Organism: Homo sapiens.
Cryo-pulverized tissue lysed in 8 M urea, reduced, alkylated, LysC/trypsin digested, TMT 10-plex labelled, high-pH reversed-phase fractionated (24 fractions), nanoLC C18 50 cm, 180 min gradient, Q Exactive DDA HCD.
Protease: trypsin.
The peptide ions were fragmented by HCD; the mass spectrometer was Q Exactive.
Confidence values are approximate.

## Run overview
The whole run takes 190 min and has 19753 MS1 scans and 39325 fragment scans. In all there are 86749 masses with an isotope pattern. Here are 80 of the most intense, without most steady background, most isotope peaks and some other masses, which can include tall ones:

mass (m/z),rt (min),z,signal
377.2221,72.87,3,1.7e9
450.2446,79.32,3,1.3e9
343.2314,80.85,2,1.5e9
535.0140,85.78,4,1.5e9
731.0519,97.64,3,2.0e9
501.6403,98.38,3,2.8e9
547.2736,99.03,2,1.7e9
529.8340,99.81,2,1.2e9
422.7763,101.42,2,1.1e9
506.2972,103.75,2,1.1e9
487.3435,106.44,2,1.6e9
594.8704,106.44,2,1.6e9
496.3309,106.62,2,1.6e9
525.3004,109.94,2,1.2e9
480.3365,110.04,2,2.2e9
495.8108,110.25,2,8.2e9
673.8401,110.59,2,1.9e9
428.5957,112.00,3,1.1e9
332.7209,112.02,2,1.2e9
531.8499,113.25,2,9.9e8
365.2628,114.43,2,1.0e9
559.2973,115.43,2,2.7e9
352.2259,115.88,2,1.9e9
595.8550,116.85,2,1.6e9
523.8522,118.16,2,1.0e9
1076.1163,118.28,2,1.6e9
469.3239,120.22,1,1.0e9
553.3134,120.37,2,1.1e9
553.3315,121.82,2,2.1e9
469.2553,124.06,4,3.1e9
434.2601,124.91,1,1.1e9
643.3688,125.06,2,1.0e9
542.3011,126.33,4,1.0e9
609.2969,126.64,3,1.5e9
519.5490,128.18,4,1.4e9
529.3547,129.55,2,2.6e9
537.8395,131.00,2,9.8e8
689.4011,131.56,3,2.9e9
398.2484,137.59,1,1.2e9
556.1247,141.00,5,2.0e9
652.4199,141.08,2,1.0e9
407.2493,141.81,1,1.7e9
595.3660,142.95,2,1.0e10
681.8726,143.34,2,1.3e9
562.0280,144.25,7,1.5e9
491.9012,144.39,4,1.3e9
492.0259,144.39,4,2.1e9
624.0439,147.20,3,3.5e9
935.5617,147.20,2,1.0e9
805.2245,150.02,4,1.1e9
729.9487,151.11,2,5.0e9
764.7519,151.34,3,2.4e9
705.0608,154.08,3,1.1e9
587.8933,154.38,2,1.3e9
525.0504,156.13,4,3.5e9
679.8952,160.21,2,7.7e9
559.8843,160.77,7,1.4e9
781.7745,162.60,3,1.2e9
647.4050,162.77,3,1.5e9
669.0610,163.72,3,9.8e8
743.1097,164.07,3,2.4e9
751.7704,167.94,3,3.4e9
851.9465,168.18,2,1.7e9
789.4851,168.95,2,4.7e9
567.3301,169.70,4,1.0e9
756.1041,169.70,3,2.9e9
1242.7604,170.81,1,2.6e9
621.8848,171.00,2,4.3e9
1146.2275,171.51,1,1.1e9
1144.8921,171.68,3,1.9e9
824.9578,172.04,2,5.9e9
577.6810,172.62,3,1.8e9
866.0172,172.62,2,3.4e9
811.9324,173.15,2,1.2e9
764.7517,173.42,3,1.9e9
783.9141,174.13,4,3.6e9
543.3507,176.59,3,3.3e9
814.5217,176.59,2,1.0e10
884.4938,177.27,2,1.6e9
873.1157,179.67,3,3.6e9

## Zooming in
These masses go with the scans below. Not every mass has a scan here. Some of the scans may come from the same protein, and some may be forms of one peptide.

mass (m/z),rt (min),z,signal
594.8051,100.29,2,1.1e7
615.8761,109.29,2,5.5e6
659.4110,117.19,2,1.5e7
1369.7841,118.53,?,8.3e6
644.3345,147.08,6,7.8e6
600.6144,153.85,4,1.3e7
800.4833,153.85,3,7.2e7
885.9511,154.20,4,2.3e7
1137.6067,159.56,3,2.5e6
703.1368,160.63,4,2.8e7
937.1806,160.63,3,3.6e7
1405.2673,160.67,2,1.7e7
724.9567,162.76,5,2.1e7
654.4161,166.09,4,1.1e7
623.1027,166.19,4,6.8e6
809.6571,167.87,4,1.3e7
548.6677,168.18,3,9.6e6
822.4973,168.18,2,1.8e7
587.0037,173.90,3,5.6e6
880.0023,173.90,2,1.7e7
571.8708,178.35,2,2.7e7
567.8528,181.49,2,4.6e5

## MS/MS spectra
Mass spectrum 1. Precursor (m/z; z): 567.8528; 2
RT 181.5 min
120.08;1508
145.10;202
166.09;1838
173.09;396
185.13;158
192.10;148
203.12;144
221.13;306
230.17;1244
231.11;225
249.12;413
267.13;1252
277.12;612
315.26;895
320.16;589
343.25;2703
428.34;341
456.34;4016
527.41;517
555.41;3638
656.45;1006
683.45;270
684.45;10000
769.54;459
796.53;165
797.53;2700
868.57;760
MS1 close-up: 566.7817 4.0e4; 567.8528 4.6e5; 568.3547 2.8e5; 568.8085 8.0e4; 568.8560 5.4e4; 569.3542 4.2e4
Matches: {"[TMT6plex]-ILVELATF": "firm"}
Matched peaks: 120.08 = immonium F; 145.10 = internal-AT-CO; 166.09 = y1; 173.09 = internal-AT; 185.13 = internal-LA; 230.17 = tag ion; 249.12 = y2-H2O; 267.13 = y2; 315.26 = a1; 320.16 = y3-H2O; 343.25 = b1; 428.34 = a2; 456.34 = b2; 527.41 = a3; 555.41 = b3; 656.45 = a4; 684.45 = b4; 769.54 = a5; 797.53 = b5; 868.57 = b6

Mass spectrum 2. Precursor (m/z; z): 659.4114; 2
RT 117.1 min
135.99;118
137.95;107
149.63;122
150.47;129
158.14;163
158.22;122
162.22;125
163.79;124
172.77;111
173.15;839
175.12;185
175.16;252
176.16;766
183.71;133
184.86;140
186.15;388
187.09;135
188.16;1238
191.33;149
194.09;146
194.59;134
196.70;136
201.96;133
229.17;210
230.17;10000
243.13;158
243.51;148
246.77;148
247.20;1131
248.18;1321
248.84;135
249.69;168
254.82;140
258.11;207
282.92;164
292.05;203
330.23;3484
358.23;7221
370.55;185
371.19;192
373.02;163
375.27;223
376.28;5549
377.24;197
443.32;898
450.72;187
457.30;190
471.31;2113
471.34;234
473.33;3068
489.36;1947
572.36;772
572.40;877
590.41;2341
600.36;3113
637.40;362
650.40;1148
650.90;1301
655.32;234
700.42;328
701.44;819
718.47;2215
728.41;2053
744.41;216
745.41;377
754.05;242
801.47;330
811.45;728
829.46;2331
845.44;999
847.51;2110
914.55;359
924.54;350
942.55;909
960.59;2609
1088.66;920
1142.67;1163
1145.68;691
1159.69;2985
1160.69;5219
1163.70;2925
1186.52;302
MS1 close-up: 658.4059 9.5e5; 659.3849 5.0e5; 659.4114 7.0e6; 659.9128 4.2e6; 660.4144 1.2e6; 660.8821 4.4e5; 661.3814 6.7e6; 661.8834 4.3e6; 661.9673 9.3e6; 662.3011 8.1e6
Matches: {"[TMT6plex]-QLEQTLK[TMT6plex]": "firm"}
Matched peaks: 230.17 = tag ion; 243.13 = internal-LE; 258.11 = internal-EQ; 330.23 = a1; 358.23 = b1; 376.28 = y1; 443.32 = a2; 471.31 = b2; 489.36 = y2; 572.36 = a3; 572.40 = y3-H2O; 590.41 = y3; 600.36 = b3; 650.40 = precursor-H2O²⁺; 650.90 = precursor-NH3²⁺; 700.42 = a4; 701.44 = y4-NH3; 718.47 = y4; 728.41 = b4; 801.47 = a5; 811.45 = b5-H2O; 829.46 = b5; 847.51 = y5; 914.55 = a6; 924.54 = b6-H2O; 942.55 = b6; 960.59 = y6

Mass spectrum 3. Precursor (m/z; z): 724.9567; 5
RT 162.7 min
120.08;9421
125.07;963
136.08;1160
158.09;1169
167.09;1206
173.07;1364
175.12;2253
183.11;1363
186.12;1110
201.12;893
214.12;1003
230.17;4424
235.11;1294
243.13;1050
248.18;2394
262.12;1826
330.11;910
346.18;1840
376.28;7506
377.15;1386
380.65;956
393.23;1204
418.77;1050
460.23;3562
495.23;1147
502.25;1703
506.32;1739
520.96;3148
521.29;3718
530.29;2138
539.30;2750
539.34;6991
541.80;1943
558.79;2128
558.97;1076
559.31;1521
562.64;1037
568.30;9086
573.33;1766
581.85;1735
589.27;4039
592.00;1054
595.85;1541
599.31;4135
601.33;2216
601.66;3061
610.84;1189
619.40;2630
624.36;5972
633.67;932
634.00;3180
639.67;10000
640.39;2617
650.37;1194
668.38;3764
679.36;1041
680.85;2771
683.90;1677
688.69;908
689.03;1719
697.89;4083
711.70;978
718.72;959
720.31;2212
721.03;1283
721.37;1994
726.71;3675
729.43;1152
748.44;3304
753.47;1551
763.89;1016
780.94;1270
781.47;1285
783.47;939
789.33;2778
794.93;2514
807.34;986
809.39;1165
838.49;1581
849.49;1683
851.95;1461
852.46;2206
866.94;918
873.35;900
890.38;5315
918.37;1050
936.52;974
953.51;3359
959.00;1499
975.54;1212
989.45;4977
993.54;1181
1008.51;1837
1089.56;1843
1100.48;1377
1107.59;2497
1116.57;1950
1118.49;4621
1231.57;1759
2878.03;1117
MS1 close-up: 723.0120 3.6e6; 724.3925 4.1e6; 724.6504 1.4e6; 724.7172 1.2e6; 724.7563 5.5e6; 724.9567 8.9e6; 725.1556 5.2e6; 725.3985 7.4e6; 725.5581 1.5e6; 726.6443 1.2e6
Matches: {"[TMT6plex]-GRFPLYNLGFGHNVDFNFLEVM[Oxidation]SMENNGR as its M+1 isotope": "firm"}
Matched peaks: 120.08 = immonium F; 136.08 = immonium Y; 158.09 = y1-NH3; 175.12 = y1; 230.17 = tag ion; 262.12 = internal-GFG; 346.18 = y3; 377.15 = internal-DFN; 460.23 = y4; 530.29 = b12³⁺; 539.30 = b7²⁺; 568.30 = b13³⁺; 573.33 = b3-NH3; 589.27 = y5; 595.85 = b8²⁺; 601.33 = b14³⁺; 601.66 = b14³⁺ M+1; 624.36 = b9²⁺; 639.67 = b15³⁺; 688.69 = b16³⁺; 689.03 = b16³⁺ M+1; 697.89 = b10²⁺; 720.31 = y6; 726.71 = b17³⁺; 783.47 = b5-NH3; 789.33 = y7-H2O; 794.93 = b12²⁺; 807.34 = y7; 851.95 = b13²⁺; 852.46 = b13²⁺ M+1; 890.38 = y8-CH4SO; 959.00 = b15²⁺; 989.45 = y9-CH4SO; 1089.56 = b17²⁺; 1118.49 = y10-CH4SO; 1231.57 = y11-CH4SO

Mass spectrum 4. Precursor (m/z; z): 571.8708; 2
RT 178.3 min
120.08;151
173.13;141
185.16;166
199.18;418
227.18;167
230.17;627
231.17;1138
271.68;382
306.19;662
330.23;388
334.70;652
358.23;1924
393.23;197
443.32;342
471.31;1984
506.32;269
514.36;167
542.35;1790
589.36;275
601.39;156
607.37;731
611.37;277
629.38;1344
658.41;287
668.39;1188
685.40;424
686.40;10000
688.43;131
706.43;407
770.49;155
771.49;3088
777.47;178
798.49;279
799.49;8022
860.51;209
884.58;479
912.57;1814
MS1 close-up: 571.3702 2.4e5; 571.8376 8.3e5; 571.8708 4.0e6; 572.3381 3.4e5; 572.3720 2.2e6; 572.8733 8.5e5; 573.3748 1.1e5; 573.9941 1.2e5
Matches: {"[TMT6plex]-QLASGLLLV": "firm"}
Matched peaks: 199.18 = internal-LL-CO; 227.18 = internal-LL; 230.17 = tag ion; 231.17 = y2; 330.23 = a1; 358.23 = b1; 443.32 = a2; 471.31 = b2; 514.36 = y5; 542.35 = b3; 601.39 = y6; 611.37 = b4-H2O; 629.38 = b4; 658.41 = a5; 668.39 = b5-H2O; 686.40 = b5; 771.49 = a6; 799.49 = b6; 884.58 = a7; 912.57 = b7

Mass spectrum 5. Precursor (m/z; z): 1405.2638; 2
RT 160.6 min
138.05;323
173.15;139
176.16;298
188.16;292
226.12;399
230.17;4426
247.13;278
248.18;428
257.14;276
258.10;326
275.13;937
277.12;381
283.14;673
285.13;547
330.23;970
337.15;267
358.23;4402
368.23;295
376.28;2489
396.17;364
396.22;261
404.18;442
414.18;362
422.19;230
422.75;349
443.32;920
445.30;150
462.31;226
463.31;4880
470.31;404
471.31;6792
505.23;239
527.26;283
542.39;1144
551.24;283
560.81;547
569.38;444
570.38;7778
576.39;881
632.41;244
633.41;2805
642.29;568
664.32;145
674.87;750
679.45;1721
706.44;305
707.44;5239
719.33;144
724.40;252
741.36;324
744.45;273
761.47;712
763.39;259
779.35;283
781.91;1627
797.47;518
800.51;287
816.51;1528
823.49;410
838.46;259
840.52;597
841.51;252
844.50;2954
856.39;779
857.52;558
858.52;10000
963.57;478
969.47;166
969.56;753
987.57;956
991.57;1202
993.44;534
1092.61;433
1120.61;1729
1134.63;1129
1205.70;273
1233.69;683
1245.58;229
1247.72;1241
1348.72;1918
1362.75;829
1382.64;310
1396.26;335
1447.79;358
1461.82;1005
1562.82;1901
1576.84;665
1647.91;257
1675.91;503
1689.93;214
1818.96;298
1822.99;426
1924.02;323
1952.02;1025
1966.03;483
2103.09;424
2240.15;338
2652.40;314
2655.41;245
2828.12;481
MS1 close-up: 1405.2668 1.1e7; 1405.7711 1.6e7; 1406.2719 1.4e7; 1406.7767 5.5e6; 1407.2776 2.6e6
Matches: {"[TMT6plex]-QLVHHFEIDVDIFEPQGISK[TMT6plex]": "firm"}
Matched peaks: 226.12 = internal-PQ; 230.17 = tag ion; 247.13 = internal-HH-CO; 257.14 = internal-HF-CO; 275.13 = internal-HH; 277.12 = internal-FE; 283.14 = internal-PQG; 285.13 = internal-HF; 330.23 = a1; 358.23 = b1; 376.28 = y1; 396.17 = internal-HFE-H2O; 396.22 = internal-PQGI; 414.18 = internal-HFE; 422.19 = internal-HHF; 443.32 = a2; 445.30 = y2-H2O; 463.31 = y2; 471.31 = b2; 505.23 = internal-FEID; 527.26 = internal-HFEI; 542.39 = a3; 551.24 = internal-HHFE; 570.38 = b3; 576.39 = y3; 633.41 = y4; 679.45 = a4; 707.44 = b4; 724.40 = b10²⁺; 744.45 = y5-NH3; 761.47 = y5; 781.91 = b11²⁺; 816.51 = a5; 838.46 = b12²⁺; 840.52 = y6-H2O; 841.51 = y6-NH3; 844.50 = b5; 858.52 = y6; 963.57 = a6; 969.56 = y7-H2O; 987.57 = y7; 991.57 = b6; 1120.61 = b7; 1134.63 = y8; 1205.70 = a8; 1233.69 = b8; 1247.72 = y9; 1348.72 = b9; 1362.75 = y10; 1396.26 = precursor-H2O²⁺; 1447.79 = b10; 1461.82 = y11; 1562.82 = b11; 1576.84 = y12; 1647.91 = a12; 1675.91 = b12; 1689.93 = y13; 1818.96 = y14; 1924.02 = a14; 1952.02 = b14; 1966.03 = y15; 2103.09 = y16; 2240.15 = y17

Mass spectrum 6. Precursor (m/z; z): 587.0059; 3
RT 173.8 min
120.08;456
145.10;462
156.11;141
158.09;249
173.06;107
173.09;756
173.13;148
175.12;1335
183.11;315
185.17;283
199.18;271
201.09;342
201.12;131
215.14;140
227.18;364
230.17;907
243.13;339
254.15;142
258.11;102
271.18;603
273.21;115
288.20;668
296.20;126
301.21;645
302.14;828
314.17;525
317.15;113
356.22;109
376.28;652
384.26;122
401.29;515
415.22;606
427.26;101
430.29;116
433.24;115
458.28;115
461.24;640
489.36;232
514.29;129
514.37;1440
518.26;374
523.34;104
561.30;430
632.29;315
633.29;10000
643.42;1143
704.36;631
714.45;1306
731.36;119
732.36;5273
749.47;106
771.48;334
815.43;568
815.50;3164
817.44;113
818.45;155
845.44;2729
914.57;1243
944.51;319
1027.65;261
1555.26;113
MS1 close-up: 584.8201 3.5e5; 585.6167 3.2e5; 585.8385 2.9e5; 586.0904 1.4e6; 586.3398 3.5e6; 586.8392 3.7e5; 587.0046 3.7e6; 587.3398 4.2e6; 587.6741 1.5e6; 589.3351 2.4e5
Matches: {"[TMT6plex]-AC[Carbamidomethyl]GDVLVTAELILR": "firm"}
Matched peaks: 145.10 = internal-TA-CO; 158.09 = y1-NH3; 173.06 = internal-GD; 173.09 = internal-TA; 173.13 = internal-VT-CO; 175.12 = y1; 183.11 = internal-VT-H2O; 199.18 = internal-LI-CO; 201.09 = internal-AE; 201.12 = internal-VT; 215.14 = internal-EL-CO; 227.18 = internal-LI; 230.17 = tag ion; 243.13 = internal-EL; 271.18 = y2-NH3; 273.21 = a1; 288.20 = y2; 301.21 = b1; 302.14 = internal-TAE; 314.17 = internal-AEL; 356.22 = internal-ELI; 384.26 = y3-NH3; 401.29 = y3; 415.22 = internal-TAEL; 427.26 = internal-DVLV; 433.24 = a2; 461.24 = b2; 514.37 = y4; 518.26 = b3; 633.29 = b4; 643.42 = y5; 704.36 = a5; 714.45 = y6; 732.36 = b5; 815.50 = y7; 845.44 = b6; 914.57 = y8; 944.51 = b7; 1027.65 = y9

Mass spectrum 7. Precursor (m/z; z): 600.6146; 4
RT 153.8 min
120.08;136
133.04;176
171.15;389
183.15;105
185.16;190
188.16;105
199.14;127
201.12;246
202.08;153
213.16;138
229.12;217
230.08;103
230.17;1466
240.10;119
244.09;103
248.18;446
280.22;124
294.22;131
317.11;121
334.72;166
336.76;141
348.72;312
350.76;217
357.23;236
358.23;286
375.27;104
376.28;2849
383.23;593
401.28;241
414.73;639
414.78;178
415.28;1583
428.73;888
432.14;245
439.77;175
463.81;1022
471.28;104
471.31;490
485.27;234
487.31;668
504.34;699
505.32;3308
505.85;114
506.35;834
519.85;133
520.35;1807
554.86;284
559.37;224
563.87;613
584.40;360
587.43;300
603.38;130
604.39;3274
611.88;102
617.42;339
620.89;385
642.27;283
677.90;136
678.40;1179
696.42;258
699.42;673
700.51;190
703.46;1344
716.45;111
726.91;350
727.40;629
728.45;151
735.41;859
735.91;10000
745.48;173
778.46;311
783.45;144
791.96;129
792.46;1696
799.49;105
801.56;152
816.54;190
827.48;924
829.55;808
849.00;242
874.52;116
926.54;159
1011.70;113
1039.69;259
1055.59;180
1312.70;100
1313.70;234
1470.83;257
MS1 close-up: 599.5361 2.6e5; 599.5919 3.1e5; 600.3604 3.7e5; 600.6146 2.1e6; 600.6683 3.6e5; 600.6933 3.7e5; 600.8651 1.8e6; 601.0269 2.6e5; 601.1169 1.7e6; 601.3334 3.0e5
Matches: {"[TMT6plex]-K[TMT6plex]LEPISNDDLLVVEK[TMT6plex]": "firm"}
Matched peaks: 171.15 = internal-VV-CO; 185.16 = internal-LV-CO; 199.14 = internal-VV; 201.12 = internal-IS; 202.08 = internal-SN; 213.16 = internal-LV; 229.12 = internal-DL; 230.08 = internal-ND; 230.17 = tag ion; 294.22 = b1²⁺; 317.11 = internal-SND; 350.76 = b2²⁺; 376.28 = y1; 415.28 = b3²⁺; 432.14 = internal-SNDD; 463.81 = b4²⁺; 487.31 = y2-H2O; 505.32 = y2; 520.35 = b5²⁺; 554.86 = b6-H2O²⁺; 563.87 = b6²⁺; 587.43 = b1; 604.39 = y3; 611.88 = b7-H2O²⁺; 620.89 = b7²⁺; 642.27 = internal-PISNDD; 678.40 = b8²⁺; 700.51 = b2; 703.46 = y4; 726.91 = b9-H2O²⁺; 727.40 = b9-NH3²⁺; 735.91 = b9²⁺; 783.45 = b10-H2O²⁺; 792.46 = b10²⁺; 801.56 = a3; 816.54 = y5; 829.55 = b3; 849.00 = b11²⁺; 1011.70 = a5; 1039.69 = b5; 1470.83 = b9

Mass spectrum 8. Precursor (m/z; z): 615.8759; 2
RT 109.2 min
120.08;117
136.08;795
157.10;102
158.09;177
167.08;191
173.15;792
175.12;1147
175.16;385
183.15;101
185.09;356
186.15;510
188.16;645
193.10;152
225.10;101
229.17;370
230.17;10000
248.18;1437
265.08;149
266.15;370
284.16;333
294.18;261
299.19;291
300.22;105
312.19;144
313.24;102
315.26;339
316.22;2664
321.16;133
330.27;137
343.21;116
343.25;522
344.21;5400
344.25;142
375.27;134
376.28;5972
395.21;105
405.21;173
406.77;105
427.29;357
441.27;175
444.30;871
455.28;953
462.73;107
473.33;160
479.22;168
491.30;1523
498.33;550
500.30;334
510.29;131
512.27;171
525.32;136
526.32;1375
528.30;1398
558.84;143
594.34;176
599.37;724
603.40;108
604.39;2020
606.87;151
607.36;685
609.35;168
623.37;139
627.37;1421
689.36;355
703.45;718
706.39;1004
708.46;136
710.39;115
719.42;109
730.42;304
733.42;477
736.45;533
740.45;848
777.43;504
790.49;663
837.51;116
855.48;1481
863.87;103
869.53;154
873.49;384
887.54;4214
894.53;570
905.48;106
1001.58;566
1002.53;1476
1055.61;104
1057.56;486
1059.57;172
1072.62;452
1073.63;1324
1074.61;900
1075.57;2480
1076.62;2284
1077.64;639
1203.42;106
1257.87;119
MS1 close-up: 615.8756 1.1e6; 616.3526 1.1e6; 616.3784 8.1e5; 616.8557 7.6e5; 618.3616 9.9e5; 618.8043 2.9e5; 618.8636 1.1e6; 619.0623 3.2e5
Matches: {"[TMT6plex]-NPSVIDK[TMT6plex]": "firm"}
Matched peaks: 157.10 = internal-PS-CO; 167.08 = internal-PS-H2O; 185.09 = internal-PS; 230.17 = tag ion; 266.15 = internal-PSV-H2O; 284.16 = internal-PSV; 316.22 = a1; 344.21 = b1; 376.28 = y1; 441.27 = b2; 491.30 = y2; 500.30 = a3; 510.29 = b3-H2O; 512.27 = internal-PSVID; 528.30 = b3; 599.37 = a4; 604.39 = y3; 606.87 = precursor-H2O²⁺; 607.36 = precursor-NH3²⁺; 609.35 = b4-H2O; 627.37 = b4; 703.45 = y4; 740.45 = b5; 790.49 = y5; 855.48 = b6; 869.53 = y6-H2O; 887.54 = y6

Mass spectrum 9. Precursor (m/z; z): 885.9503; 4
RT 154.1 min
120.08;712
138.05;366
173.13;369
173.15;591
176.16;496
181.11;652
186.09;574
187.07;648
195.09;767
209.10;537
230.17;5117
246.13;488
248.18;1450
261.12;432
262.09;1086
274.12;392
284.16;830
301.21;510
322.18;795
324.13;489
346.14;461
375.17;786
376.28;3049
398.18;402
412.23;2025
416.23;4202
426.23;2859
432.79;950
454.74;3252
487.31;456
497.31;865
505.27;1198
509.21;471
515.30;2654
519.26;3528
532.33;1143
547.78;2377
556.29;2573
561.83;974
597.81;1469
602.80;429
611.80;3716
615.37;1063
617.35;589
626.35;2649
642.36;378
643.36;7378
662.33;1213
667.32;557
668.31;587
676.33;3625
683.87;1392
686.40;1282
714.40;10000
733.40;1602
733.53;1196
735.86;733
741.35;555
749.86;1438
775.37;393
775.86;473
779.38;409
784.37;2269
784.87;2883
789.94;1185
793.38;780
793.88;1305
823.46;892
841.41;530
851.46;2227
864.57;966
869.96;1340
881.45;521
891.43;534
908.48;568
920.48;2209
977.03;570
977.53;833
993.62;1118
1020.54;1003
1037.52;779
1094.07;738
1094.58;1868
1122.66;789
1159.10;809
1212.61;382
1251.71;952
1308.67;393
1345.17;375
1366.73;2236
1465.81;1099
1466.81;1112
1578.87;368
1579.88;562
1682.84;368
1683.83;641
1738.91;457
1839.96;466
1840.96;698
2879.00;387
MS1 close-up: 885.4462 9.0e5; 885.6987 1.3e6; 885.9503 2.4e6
Matches: {"[TMT6plex]-ADVQAHGEGQEFSITC[Carbamidomethyl]LVDEEEMK[TMT6plex]K[TMT6plex] as its M+3 isotope": "firm"}
Matched peaks: 120.08 = immonium F; 181.11 = internal-AH-CO; 186.09 = internal-GQ; 187.07 = internal-GE; 195.09 = internal-HG; 209.10 = internal-AH; 230.17 = tag ion; 246.13 = internal-C[Carbamidomethyl]L-CO; 262.09 = internal-TC[Carbamidomethyl]; 274.12 = internal-C[Carbamidomethyl]L; 301.21 = b1; 324.13 = internal-HGE; 375.17 = internal-ITC[Carbamidomethyl]; 376.28 = y1; 416.23 = b2; 426.23 = b6²⁺; 432.79 = y3²⁺; 454.74 = b7²⁺; 487.31 = a3; 497.31 = y4²⁺; 515.30 = b3; 519.26 = b8²⁺; 547.78 = b9²⁺; 561.83 = y5²⁺; 602.80 = b10-H2O²⁺; 611.80 = b10²⁺; 615.37 = a4; 617.35 = y6-H2O²⁺; 626.35 = y6²⁺; 643.36 = b4; 667.32 = b11-H2O²⁺; 676.33 = b11²⁺; 683.87 = y7²⁺; 686.40 = a5; 714.40 = b5; 733.40 = y8²⁺; 733.53 = y2; 741.35 = b12-NH3²⁺; 749.86 = b12²⁺; 784.37 = b13-H2O²⁺; 784.87 = b13-H2O²⁺ M+1; 789.94 = y9²⁺; 793.38 = b13²⁺; 793.88 = b13²⁺ M+1; 823.46 = a6; 841.41 = b14-NH3²⁺; 851.46 = b6; 864.57 = y3; 869.96 = y10²⁺; 891.43 = b15-H2O²⁺; 908.48 = b7; 920.48 = y11²⁺; 977.03 = y12²⁺; 977.53 = y12²⁺ M+1; 993.62 = y4; 1020.54 = y13²⁺; 1037.52 = b8; 1094.07 = y14²⁺; 1094.58 = y14²⁺ M+1; 1122.66 = y5; 1366.73 = y7; 1578.87 = y9; 1579.88 = y9 M+1; 1738.91 = y10; 1839.96 = y11; 1840.96 = y11 M+1

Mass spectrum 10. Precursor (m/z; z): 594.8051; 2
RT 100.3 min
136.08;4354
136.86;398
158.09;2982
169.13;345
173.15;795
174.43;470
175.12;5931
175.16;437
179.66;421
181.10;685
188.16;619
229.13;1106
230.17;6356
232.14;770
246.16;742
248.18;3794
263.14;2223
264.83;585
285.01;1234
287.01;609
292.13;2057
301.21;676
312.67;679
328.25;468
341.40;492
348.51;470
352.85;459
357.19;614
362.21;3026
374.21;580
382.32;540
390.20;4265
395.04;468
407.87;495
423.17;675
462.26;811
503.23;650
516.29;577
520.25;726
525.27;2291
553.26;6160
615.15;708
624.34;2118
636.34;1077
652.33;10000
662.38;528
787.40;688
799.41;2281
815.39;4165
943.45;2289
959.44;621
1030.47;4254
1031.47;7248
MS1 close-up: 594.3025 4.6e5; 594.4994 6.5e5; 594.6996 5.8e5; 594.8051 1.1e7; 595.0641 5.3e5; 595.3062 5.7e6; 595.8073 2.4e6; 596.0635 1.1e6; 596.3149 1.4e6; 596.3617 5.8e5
Matches: {"[TMT6plex]-C[Carbamidomethyl]YVYQAR": "firm"}
Matched peaks: 136.08 = immonium Y; 158.09 = y1-NH3; 175.12 = y1; 229.13 = y2-NH3; 230.17 = tag ion; 246.16 = y2; 263.14 = internal-YV; 292.13 = internal-YQ; 357.19 = y3-NH3; 362.21 = a1; 374.21 = y3; 390.20 = b1; 520.25 = y4-NH3; 525.27 = a2; 553.26 = b2; 624.34 = a3; 636.34 = y5; 652.33 = b3; 787.40 = a4; 799.41 = y6; 815.39 = b4; 943.45 = b5

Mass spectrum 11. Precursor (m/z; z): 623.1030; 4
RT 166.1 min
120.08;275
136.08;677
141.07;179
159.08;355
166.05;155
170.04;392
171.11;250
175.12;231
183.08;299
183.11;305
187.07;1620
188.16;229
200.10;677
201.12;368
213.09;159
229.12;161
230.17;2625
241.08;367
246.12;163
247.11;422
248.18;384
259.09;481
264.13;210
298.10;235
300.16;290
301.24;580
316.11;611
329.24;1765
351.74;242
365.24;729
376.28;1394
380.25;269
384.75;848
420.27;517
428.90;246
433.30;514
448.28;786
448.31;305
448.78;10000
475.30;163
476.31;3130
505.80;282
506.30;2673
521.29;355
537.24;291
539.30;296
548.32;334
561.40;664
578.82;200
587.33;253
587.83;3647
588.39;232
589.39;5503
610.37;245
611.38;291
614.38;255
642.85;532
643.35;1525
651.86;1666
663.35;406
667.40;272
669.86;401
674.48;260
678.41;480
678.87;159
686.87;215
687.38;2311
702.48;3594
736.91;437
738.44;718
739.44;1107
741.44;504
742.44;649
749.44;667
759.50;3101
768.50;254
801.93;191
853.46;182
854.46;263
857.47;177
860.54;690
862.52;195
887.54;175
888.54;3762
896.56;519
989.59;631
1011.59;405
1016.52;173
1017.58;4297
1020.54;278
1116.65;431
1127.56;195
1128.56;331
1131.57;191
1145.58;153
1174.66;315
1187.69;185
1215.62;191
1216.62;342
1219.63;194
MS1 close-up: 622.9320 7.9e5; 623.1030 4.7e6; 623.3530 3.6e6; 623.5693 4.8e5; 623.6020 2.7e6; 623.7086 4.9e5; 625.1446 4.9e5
Matches: no reliable match

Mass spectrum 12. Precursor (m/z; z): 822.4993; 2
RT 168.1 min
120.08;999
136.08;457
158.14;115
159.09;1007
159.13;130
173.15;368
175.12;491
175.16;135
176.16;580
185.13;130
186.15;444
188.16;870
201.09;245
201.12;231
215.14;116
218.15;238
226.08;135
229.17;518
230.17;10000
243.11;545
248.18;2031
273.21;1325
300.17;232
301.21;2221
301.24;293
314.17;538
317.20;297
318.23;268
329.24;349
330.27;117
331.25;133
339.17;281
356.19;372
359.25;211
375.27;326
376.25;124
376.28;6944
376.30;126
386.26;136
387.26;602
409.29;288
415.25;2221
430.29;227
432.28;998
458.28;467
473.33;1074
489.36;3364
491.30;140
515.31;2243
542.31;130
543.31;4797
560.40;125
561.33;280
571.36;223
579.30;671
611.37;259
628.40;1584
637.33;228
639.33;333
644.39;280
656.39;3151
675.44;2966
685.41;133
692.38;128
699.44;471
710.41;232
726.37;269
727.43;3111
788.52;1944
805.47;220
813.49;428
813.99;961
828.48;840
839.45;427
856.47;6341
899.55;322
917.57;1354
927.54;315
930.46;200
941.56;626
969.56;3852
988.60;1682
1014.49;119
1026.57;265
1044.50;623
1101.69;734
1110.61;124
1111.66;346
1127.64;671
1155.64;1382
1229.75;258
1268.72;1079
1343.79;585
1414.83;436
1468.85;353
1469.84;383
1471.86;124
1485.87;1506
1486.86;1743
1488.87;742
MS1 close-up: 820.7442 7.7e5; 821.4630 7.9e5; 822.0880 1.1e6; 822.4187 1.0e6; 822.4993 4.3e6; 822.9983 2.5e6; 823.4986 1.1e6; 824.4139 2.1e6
Matches: {"[TMT6plex]-ANQLAELWLK[TMT6plex]": "firm"}
Matched peaks: 159.09 = immonium W; 185.13 = internal-LA; 201.09 = internal-AE; 230.17 = tag ion; 243.11 = internal-NQ; 273.21 = a1; 300.17 = internal-LW; 301.21 = b1; 314.17 = internal-LAE; 356.19 = internal-NQL; 359.25 = y1-NH3; 376.28 = y1; 387.26 = a2; 415.25 = b2; 489.36 = y2; 515.31 = a3; 543.31 = b3; 628.40 = a4; 656.39 = b4; 675.44 = y3; 699.44 = a5; 710.41 = b5-NH3; 727.43 = b5; 788.52 = y4; 813.49 = precursor-H2O²⁺; 813.99 = precursor-NH3²⁺; 828.48 = a6; 839.45 = b6-NH3; 856.47 = b6; 899.55 = y5-H2O; 917.57 = y5; 941.56 = a7; 969.56 = b7; 988.60 = y6; 1101.69 = y7; 1127.64 = a8; 1155.64 = b8; 1229.75 = y8; 1268.72 = b9; 1343.79 = y9

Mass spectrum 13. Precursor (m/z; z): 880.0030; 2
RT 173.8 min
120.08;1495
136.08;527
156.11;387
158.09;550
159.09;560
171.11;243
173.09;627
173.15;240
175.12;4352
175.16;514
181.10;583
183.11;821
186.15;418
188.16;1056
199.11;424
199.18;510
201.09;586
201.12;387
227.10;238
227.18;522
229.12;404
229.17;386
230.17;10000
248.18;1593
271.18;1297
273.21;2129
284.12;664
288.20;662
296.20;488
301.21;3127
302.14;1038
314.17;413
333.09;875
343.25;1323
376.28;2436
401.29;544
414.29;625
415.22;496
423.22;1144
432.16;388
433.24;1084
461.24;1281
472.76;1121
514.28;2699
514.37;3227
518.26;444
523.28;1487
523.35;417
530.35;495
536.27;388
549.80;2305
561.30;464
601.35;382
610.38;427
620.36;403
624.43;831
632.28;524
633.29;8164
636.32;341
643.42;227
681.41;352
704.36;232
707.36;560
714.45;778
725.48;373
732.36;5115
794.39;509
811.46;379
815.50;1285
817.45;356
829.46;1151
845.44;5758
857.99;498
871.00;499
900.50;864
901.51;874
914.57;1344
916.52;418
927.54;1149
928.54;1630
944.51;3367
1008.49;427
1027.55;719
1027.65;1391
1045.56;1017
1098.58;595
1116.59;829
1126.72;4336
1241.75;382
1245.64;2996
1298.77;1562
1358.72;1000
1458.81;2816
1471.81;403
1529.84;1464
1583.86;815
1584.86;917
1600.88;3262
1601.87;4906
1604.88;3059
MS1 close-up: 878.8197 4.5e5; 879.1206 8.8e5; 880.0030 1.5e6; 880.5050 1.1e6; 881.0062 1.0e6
Same neutral mass as scan 6, at another charge and at about the same time. The peaks in common include that scan's y2, y3, y4, y5, y6, y7, y8 and y9.
Matches: {"[TMT6plex]-AC[Carbamidomethyl]GDVLVTAELILR": "firm"}
Matched peaks: 158.09 = y1-NH3; 173.09 = internal-TA; 175.12 = y1; 183.11 = internal-VT-H2O; 199.18 = internal-LI-CO; 201.09 = internal-AE; 201.12 = internal-VT; 227.18 = internal-LI; 230.17 = tag ion; 271.18 = y2-NH3; 273.21 = a1; 284.12 = internal-TAE-H2O; 288.20 = y2; 301.21 = b1; 302.14 = internal-TAE; 314.17 = internal-AEL; 333.09 = internal-C[Carbamidomethyl]GD; 401.29 = y3; 415.22 = internal-TAEL; 432.16 = internal-C[Carbamidomethyl]GDV; 433.24 = a2; 461.24 = b2; 514.37 = y4; 518.26 = b3; 633.29 = b4; 643.42 = y5; 704.36 = a5; 714.45 = y6; 732.36 = b5; 815.50 = y7; 817.45 = a6; 845.44 = b6; 871.00 = precursor-H2O²⁺; 914.57 = y8; 916.52 = a7; 944.51 = b7; 1027.55 = b8-H2O; 1027.65 = y9; 1045.56 = b8; 1098.58 = b9-H2O; 1116.59 = b9; 1126.72 = y10; 1241.75 = y11; 1245.64 = b10; 1298.77 = y12; 1358.72 = b11; 1458.81 = y13; 1471.81 = b12

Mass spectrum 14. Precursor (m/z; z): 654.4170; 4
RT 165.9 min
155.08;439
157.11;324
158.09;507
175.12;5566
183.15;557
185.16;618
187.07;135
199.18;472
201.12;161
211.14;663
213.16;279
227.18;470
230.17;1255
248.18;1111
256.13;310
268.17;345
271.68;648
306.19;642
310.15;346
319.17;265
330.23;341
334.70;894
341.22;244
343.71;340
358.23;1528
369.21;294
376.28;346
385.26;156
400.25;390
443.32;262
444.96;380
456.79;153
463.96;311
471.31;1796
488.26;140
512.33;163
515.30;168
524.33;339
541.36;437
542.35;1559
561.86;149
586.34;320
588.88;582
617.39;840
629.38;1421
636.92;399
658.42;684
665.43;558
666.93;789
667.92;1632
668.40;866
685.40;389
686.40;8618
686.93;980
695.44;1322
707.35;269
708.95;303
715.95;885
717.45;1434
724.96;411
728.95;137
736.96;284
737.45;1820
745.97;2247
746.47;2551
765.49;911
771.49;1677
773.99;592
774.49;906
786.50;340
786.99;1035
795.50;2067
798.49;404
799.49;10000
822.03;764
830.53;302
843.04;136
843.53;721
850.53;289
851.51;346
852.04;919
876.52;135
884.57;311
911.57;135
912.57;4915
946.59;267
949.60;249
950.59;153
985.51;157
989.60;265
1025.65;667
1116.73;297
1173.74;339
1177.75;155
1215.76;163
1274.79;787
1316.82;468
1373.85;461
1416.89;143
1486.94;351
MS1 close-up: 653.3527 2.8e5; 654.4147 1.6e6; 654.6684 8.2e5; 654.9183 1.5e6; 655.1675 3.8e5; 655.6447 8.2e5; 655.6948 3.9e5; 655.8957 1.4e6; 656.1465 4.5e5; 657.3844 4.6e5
Compared with scan 4, this peptide measures about 1471.91 Da heavier. Recurring here: scan 4's b1, b2, b3, b4, b5, b6 and b7.
Matches: {"[TMT6plex]-QLASGLLLVTGPLVLNRVPLRR": "firm"}
Matched peaks: 155.08 = internal-GP; 157.11 = y1-H2O; 158.09 = y1-NH3; 175.12 = y1; 183.15 = internal-PL-CO; 185.16 = internal-LV-CO; 199.18 = internal-LL-CO; 201.12 = internal-VT; 211.14 = internal-PL; 213.16 = internal-LV; 227.18 = internal-LL; 230.17 = tag ion; 256.13 = internal-TGP; 268.17 = internal-GPL; 330.23 = a1; 358.23 = b1; 369.21 = internal-TGPL; 443.32 = a2; 444.96 = y11³⁺; 463.96 = y12³⁺; 471.31 = b2; 512.33 = y8²⁺; 541.36 = y4; 542.35 = b3; 561.86 = y9²⁺; 629.38 = b4; 658.42 = y11-NH3²⁺; 666.93 = y11²⁺; 668.40 = b5-H2O; 686.40 = b5; 686.93 = y12-NH3²⁺; 695.44 = y12²⁺; 736.96 = y13-H2O²⁺; 737.45 = y13-NH3²⁺; 745.97 = y13²⁺; 746.47 = y13²⁺ M+1; 771.49 = a6; 786.50 = y14-H2O²⁺; 786.99 = y14-NH3²⁺; 795.50 = y14²⁺; 799.49 = b6; 843.04 = y15-H2O²⁺; 843.53 = y15-NH3²⁺; 852.04 = y15²⁺; 884.57 = a7; 912.57 = b7; 1025.65 = b8

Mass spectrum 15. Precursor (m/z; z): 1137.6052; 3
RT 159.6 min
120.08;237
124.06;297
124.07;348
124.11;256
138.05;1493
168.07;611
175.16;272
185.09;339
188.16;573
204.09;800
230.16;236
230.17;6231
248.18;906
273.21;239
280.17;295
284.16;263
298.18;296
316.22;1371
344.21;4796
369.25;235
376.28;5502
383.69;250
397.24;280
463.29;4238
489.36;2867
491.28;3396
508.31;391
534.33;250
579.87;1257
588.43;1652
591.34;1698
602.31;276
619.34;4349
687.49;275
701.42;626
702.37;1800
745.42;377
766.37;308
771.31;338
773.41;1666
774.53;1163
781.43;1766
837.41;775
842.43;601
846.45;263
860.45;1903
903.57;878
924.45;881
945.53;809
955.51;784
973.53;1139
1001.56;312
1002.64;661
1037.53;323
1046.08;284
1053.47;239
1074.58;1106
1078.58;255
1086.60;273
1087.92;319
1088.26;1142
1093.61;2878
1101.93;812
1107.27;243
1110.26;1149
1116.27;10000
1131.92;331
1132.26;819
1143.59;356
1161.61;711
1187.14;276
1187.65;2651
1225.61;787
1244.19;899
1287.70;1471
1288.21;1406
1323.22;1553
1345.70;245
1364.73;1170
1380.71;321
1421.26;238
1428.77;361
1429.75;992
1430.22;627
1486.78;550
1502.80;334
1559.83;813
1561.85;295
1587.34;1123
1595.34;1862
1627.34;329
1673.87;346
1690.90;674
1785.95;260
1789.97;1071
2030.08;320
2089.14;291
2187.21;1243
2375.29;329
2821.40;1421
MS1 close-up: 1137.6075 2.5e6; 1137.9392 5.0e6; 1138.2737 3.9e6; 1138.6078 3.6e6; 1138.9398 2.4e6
Matches: {"[TMT6plex]-NFQM[Oxidation]ASITSPSLVVEC[Carbamidomethyl]GGERVESVVIK[TMT6plex]": "firm"}
Matched peaks: 120.08 = immonium F; 185.09 = internal-SP; 230.17 = tag ion; 280.17 = internal-PSL-H2O; 298.18 = internal-PSL; 316.22 = a1; 344.21 = b1; 376.28 = y1; 397.24 = internal-PSLV; 463.29 = a2; 489.36 = y2; 491.28 = b2; 579.87 = y8²⁺; 588.43 = y3; 591.34 = a3; 602.31 = b3-NH3; 619.34 = b3; 687.49 = y4; 701.42 = y11²⁺; 702.37 = b4-CH4SO; 766.37 = b4; 773.41 = b5-CH4SO; 774.53 = y5; 781.43 = y12²⁺; 837.41 = b5; 860.45 = b6-CH4SO; 903.57 = y6; 924.45 = b6; 973.53 = b7-CH4SO; 1001.56 = y16²⁺; 1002.64 = y7; 1037.53 = b7; 1074.58 = b8-CH4SO; 1093.61 = y18²⁺; 1116.27 = precursor-CH4SO³⁺; 1131.92 = precursor-NH3³⁺; 1132.26 = precursor-NH3³⁺ M+1; 1161.61 = b9-CH4SO; 1187.65 = y20²⁺; 1225.61 = b9; 1244.19 = y21²⁺; 1287.70 = y22²⁺; 1323.22 = y23²⁺; 1345.70 = b11-CH4SO; 1561.85 = y12; 1673.87 = y13-NH3; 1690.90 = y13; 1785.95 = b15-CH4SO; 1789.97 = y14; 2089.14 = y17

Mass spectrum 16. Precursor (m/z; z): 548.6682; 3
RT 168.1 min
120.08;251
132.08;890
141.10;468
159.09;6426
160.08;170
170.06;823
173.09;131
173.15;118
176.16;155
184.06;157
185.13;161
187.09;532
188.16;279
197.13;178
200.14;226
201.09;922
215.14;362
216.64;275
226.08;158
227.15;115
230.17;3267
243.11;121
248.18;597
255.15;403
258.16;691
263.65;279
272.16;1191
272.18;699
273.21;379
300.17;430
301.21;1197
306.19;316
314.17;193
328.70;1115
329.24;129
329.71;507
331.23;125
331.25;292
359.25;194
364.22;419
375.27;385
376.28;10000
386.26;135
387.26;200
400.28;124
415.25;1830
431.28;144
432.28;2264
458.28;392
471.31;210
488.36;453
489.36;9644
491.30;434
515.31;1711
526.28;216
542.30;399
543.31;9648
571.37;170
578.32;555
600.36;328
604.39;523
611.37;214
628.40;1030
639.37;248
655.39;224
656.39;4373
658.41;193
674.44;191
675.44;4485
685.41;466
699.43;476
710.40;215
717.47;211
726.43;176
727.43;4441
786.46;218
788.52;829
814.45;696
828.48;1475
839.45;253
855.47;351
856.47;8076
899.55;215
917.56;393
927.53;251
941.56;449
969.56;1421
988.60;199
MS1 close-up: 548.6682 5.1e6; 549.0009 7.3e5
Same neutral mass as scan 12, in a different charge state and at about the same time. Recurring here: that scan's b6, b7, y1, y2, y3, y4, y5 and y6.
Matches: {"[TMT6plex]-ANQLAELWLK[TMT6plex]": "firm"}
Matched peaks: 159.09 = immonium W; 173.09 = internal-AE-CO; 185.13 = internal-LA; 201.09 = internal-AE; 230.17 = tag ion; 243.11 = internal-NQ; 272.18 = internal-LW-CO; 273.21 = a1; 300.17 = internal-LW; 301.21 = b1; 314.17 = internal-LAE; 329.71 = y3-NH3²⁺; 359.25 = y1-NH3; 376.28 = y1; 387.26 = a2; 415.25 = b2; 489.36 = y2; 515.31 = a3; 526.28 = b3-NH3; 543.31 = b3; 628.40 = a4; 639.37 = b4-NH3; 656.39 = b4; 658.41 = y3-NH3; 675.44 = y3; 699.43 = a5; 710.40 = b5-NH3; 727.43 = b5; 788.52 = y4; 828.48 = a6; 839.45 = b6-NH3; 856.47 = b6; 899.55 = y5-H2O; 917.56 = y5; 941.56 = a7; 969.56 = b7; 988.60 = y6

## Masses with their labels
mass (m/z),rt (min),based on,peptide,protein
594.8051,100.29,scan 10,[TMT6plex]-C[Carbamidomethyl]YVYQAR,MYOF
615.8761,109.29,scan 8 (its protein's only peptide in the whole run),[TMT6plex]-NPSVIDK[TMT6plex],TIMMDC1 (rests on one peptide)
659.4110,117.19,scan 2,[TMT6plex]-QLEQTLK[TMT6plex],ARFIP1
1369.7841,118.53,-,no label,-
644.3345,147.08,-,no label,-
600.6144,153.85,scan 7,[TMT6plex]-K[TMT6plex]LEPISNDDLLVVEK[TMT6plex],MYOF
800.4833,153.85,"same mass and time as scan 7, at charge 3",[TMT6plex]-K[TMT6plex]LEPISNDDLLVVEK[TMT6plex],MYOF
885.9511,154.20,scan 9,[TMT6plex]-ADVQAHGEGQEFSITC[Carbamidomethyl]LVDEEEMK[TMT6plex]K[TMT6plex] as its M+3 isotope,ITIH1
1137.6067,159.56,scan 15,[TMT6plex]-NFQM[Oxidation]ASITSPSLVVEC[Carbamidomethyl]GGERVESVVIK[TMT6plex],MYOF
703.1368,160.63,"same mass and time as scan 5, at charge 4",[TMT6plex]-QLVHHFEIDVDIFEPQGISK[TMT6plex],ITIH1
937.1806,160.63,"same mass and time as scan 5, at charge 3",[TMT6plex]-QLVHHFEIDVDIFEPQGISK[TMT6plex],ITIH1
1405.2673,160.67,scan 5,[TMT6plex]-QLVHHFEIDVDIFEPQGISK[TMT6plex],ITIH1
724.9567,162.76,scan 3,[TMT6plex]-GRFPLYNLGFGHNVDFNFLEVM[Oxidation]SMENNGR as its M+1 isotope,ITIH1
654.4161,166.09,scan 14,[TMT6plex]-QLASGLLLVTGPLVLNRVPLRR,RPL6
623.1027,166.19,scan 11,no label,-
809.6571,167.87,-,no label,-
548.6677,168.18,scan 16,[TMT6plex]-ANQLAELWLK[TMT6plex],MYOF
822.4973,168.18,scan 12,[TMT6plex]-ANQLAELWLK[TMT6plex],MYOF
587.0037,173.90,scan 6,[TMT6plex]-AC[Carbamidomethyl]GDVLVTAELILR,MYOF
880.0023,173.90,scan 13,[TMT6plex]-AC[Carbamidomethyl]GDVLVTAELILR,MYOF
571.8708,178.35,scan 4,[TMT6plex]-QLASGLLLV,RPL6
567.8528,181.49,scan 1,[TMT6plex]-ILVELATF,MYOF

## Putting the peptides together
- Scans 1, 6, 7, 10, 12, 13, 15 and 16: 6 peptides of Myoferlin (MYOF, Q9NZM1). These scans cover residues 537-544, 553-567, 684-693, 1143-1149, 1259-1272 and 1318-1344 of its 2061 residues.
- Scans 3, 5 and 9: 3 peptides of Inter-alpha-trypsin inhibitor heavy chain H1 (ITIH1, P19827). These scans cover residues 185-204, 426-454 and 525-549 of its 911 residues.
- Scans 4 and 14: 2 peptides of Large ribosomal subunit protein eL6 (RPL6, Q02878). These scans cover residues 167-188 of its 288 residues.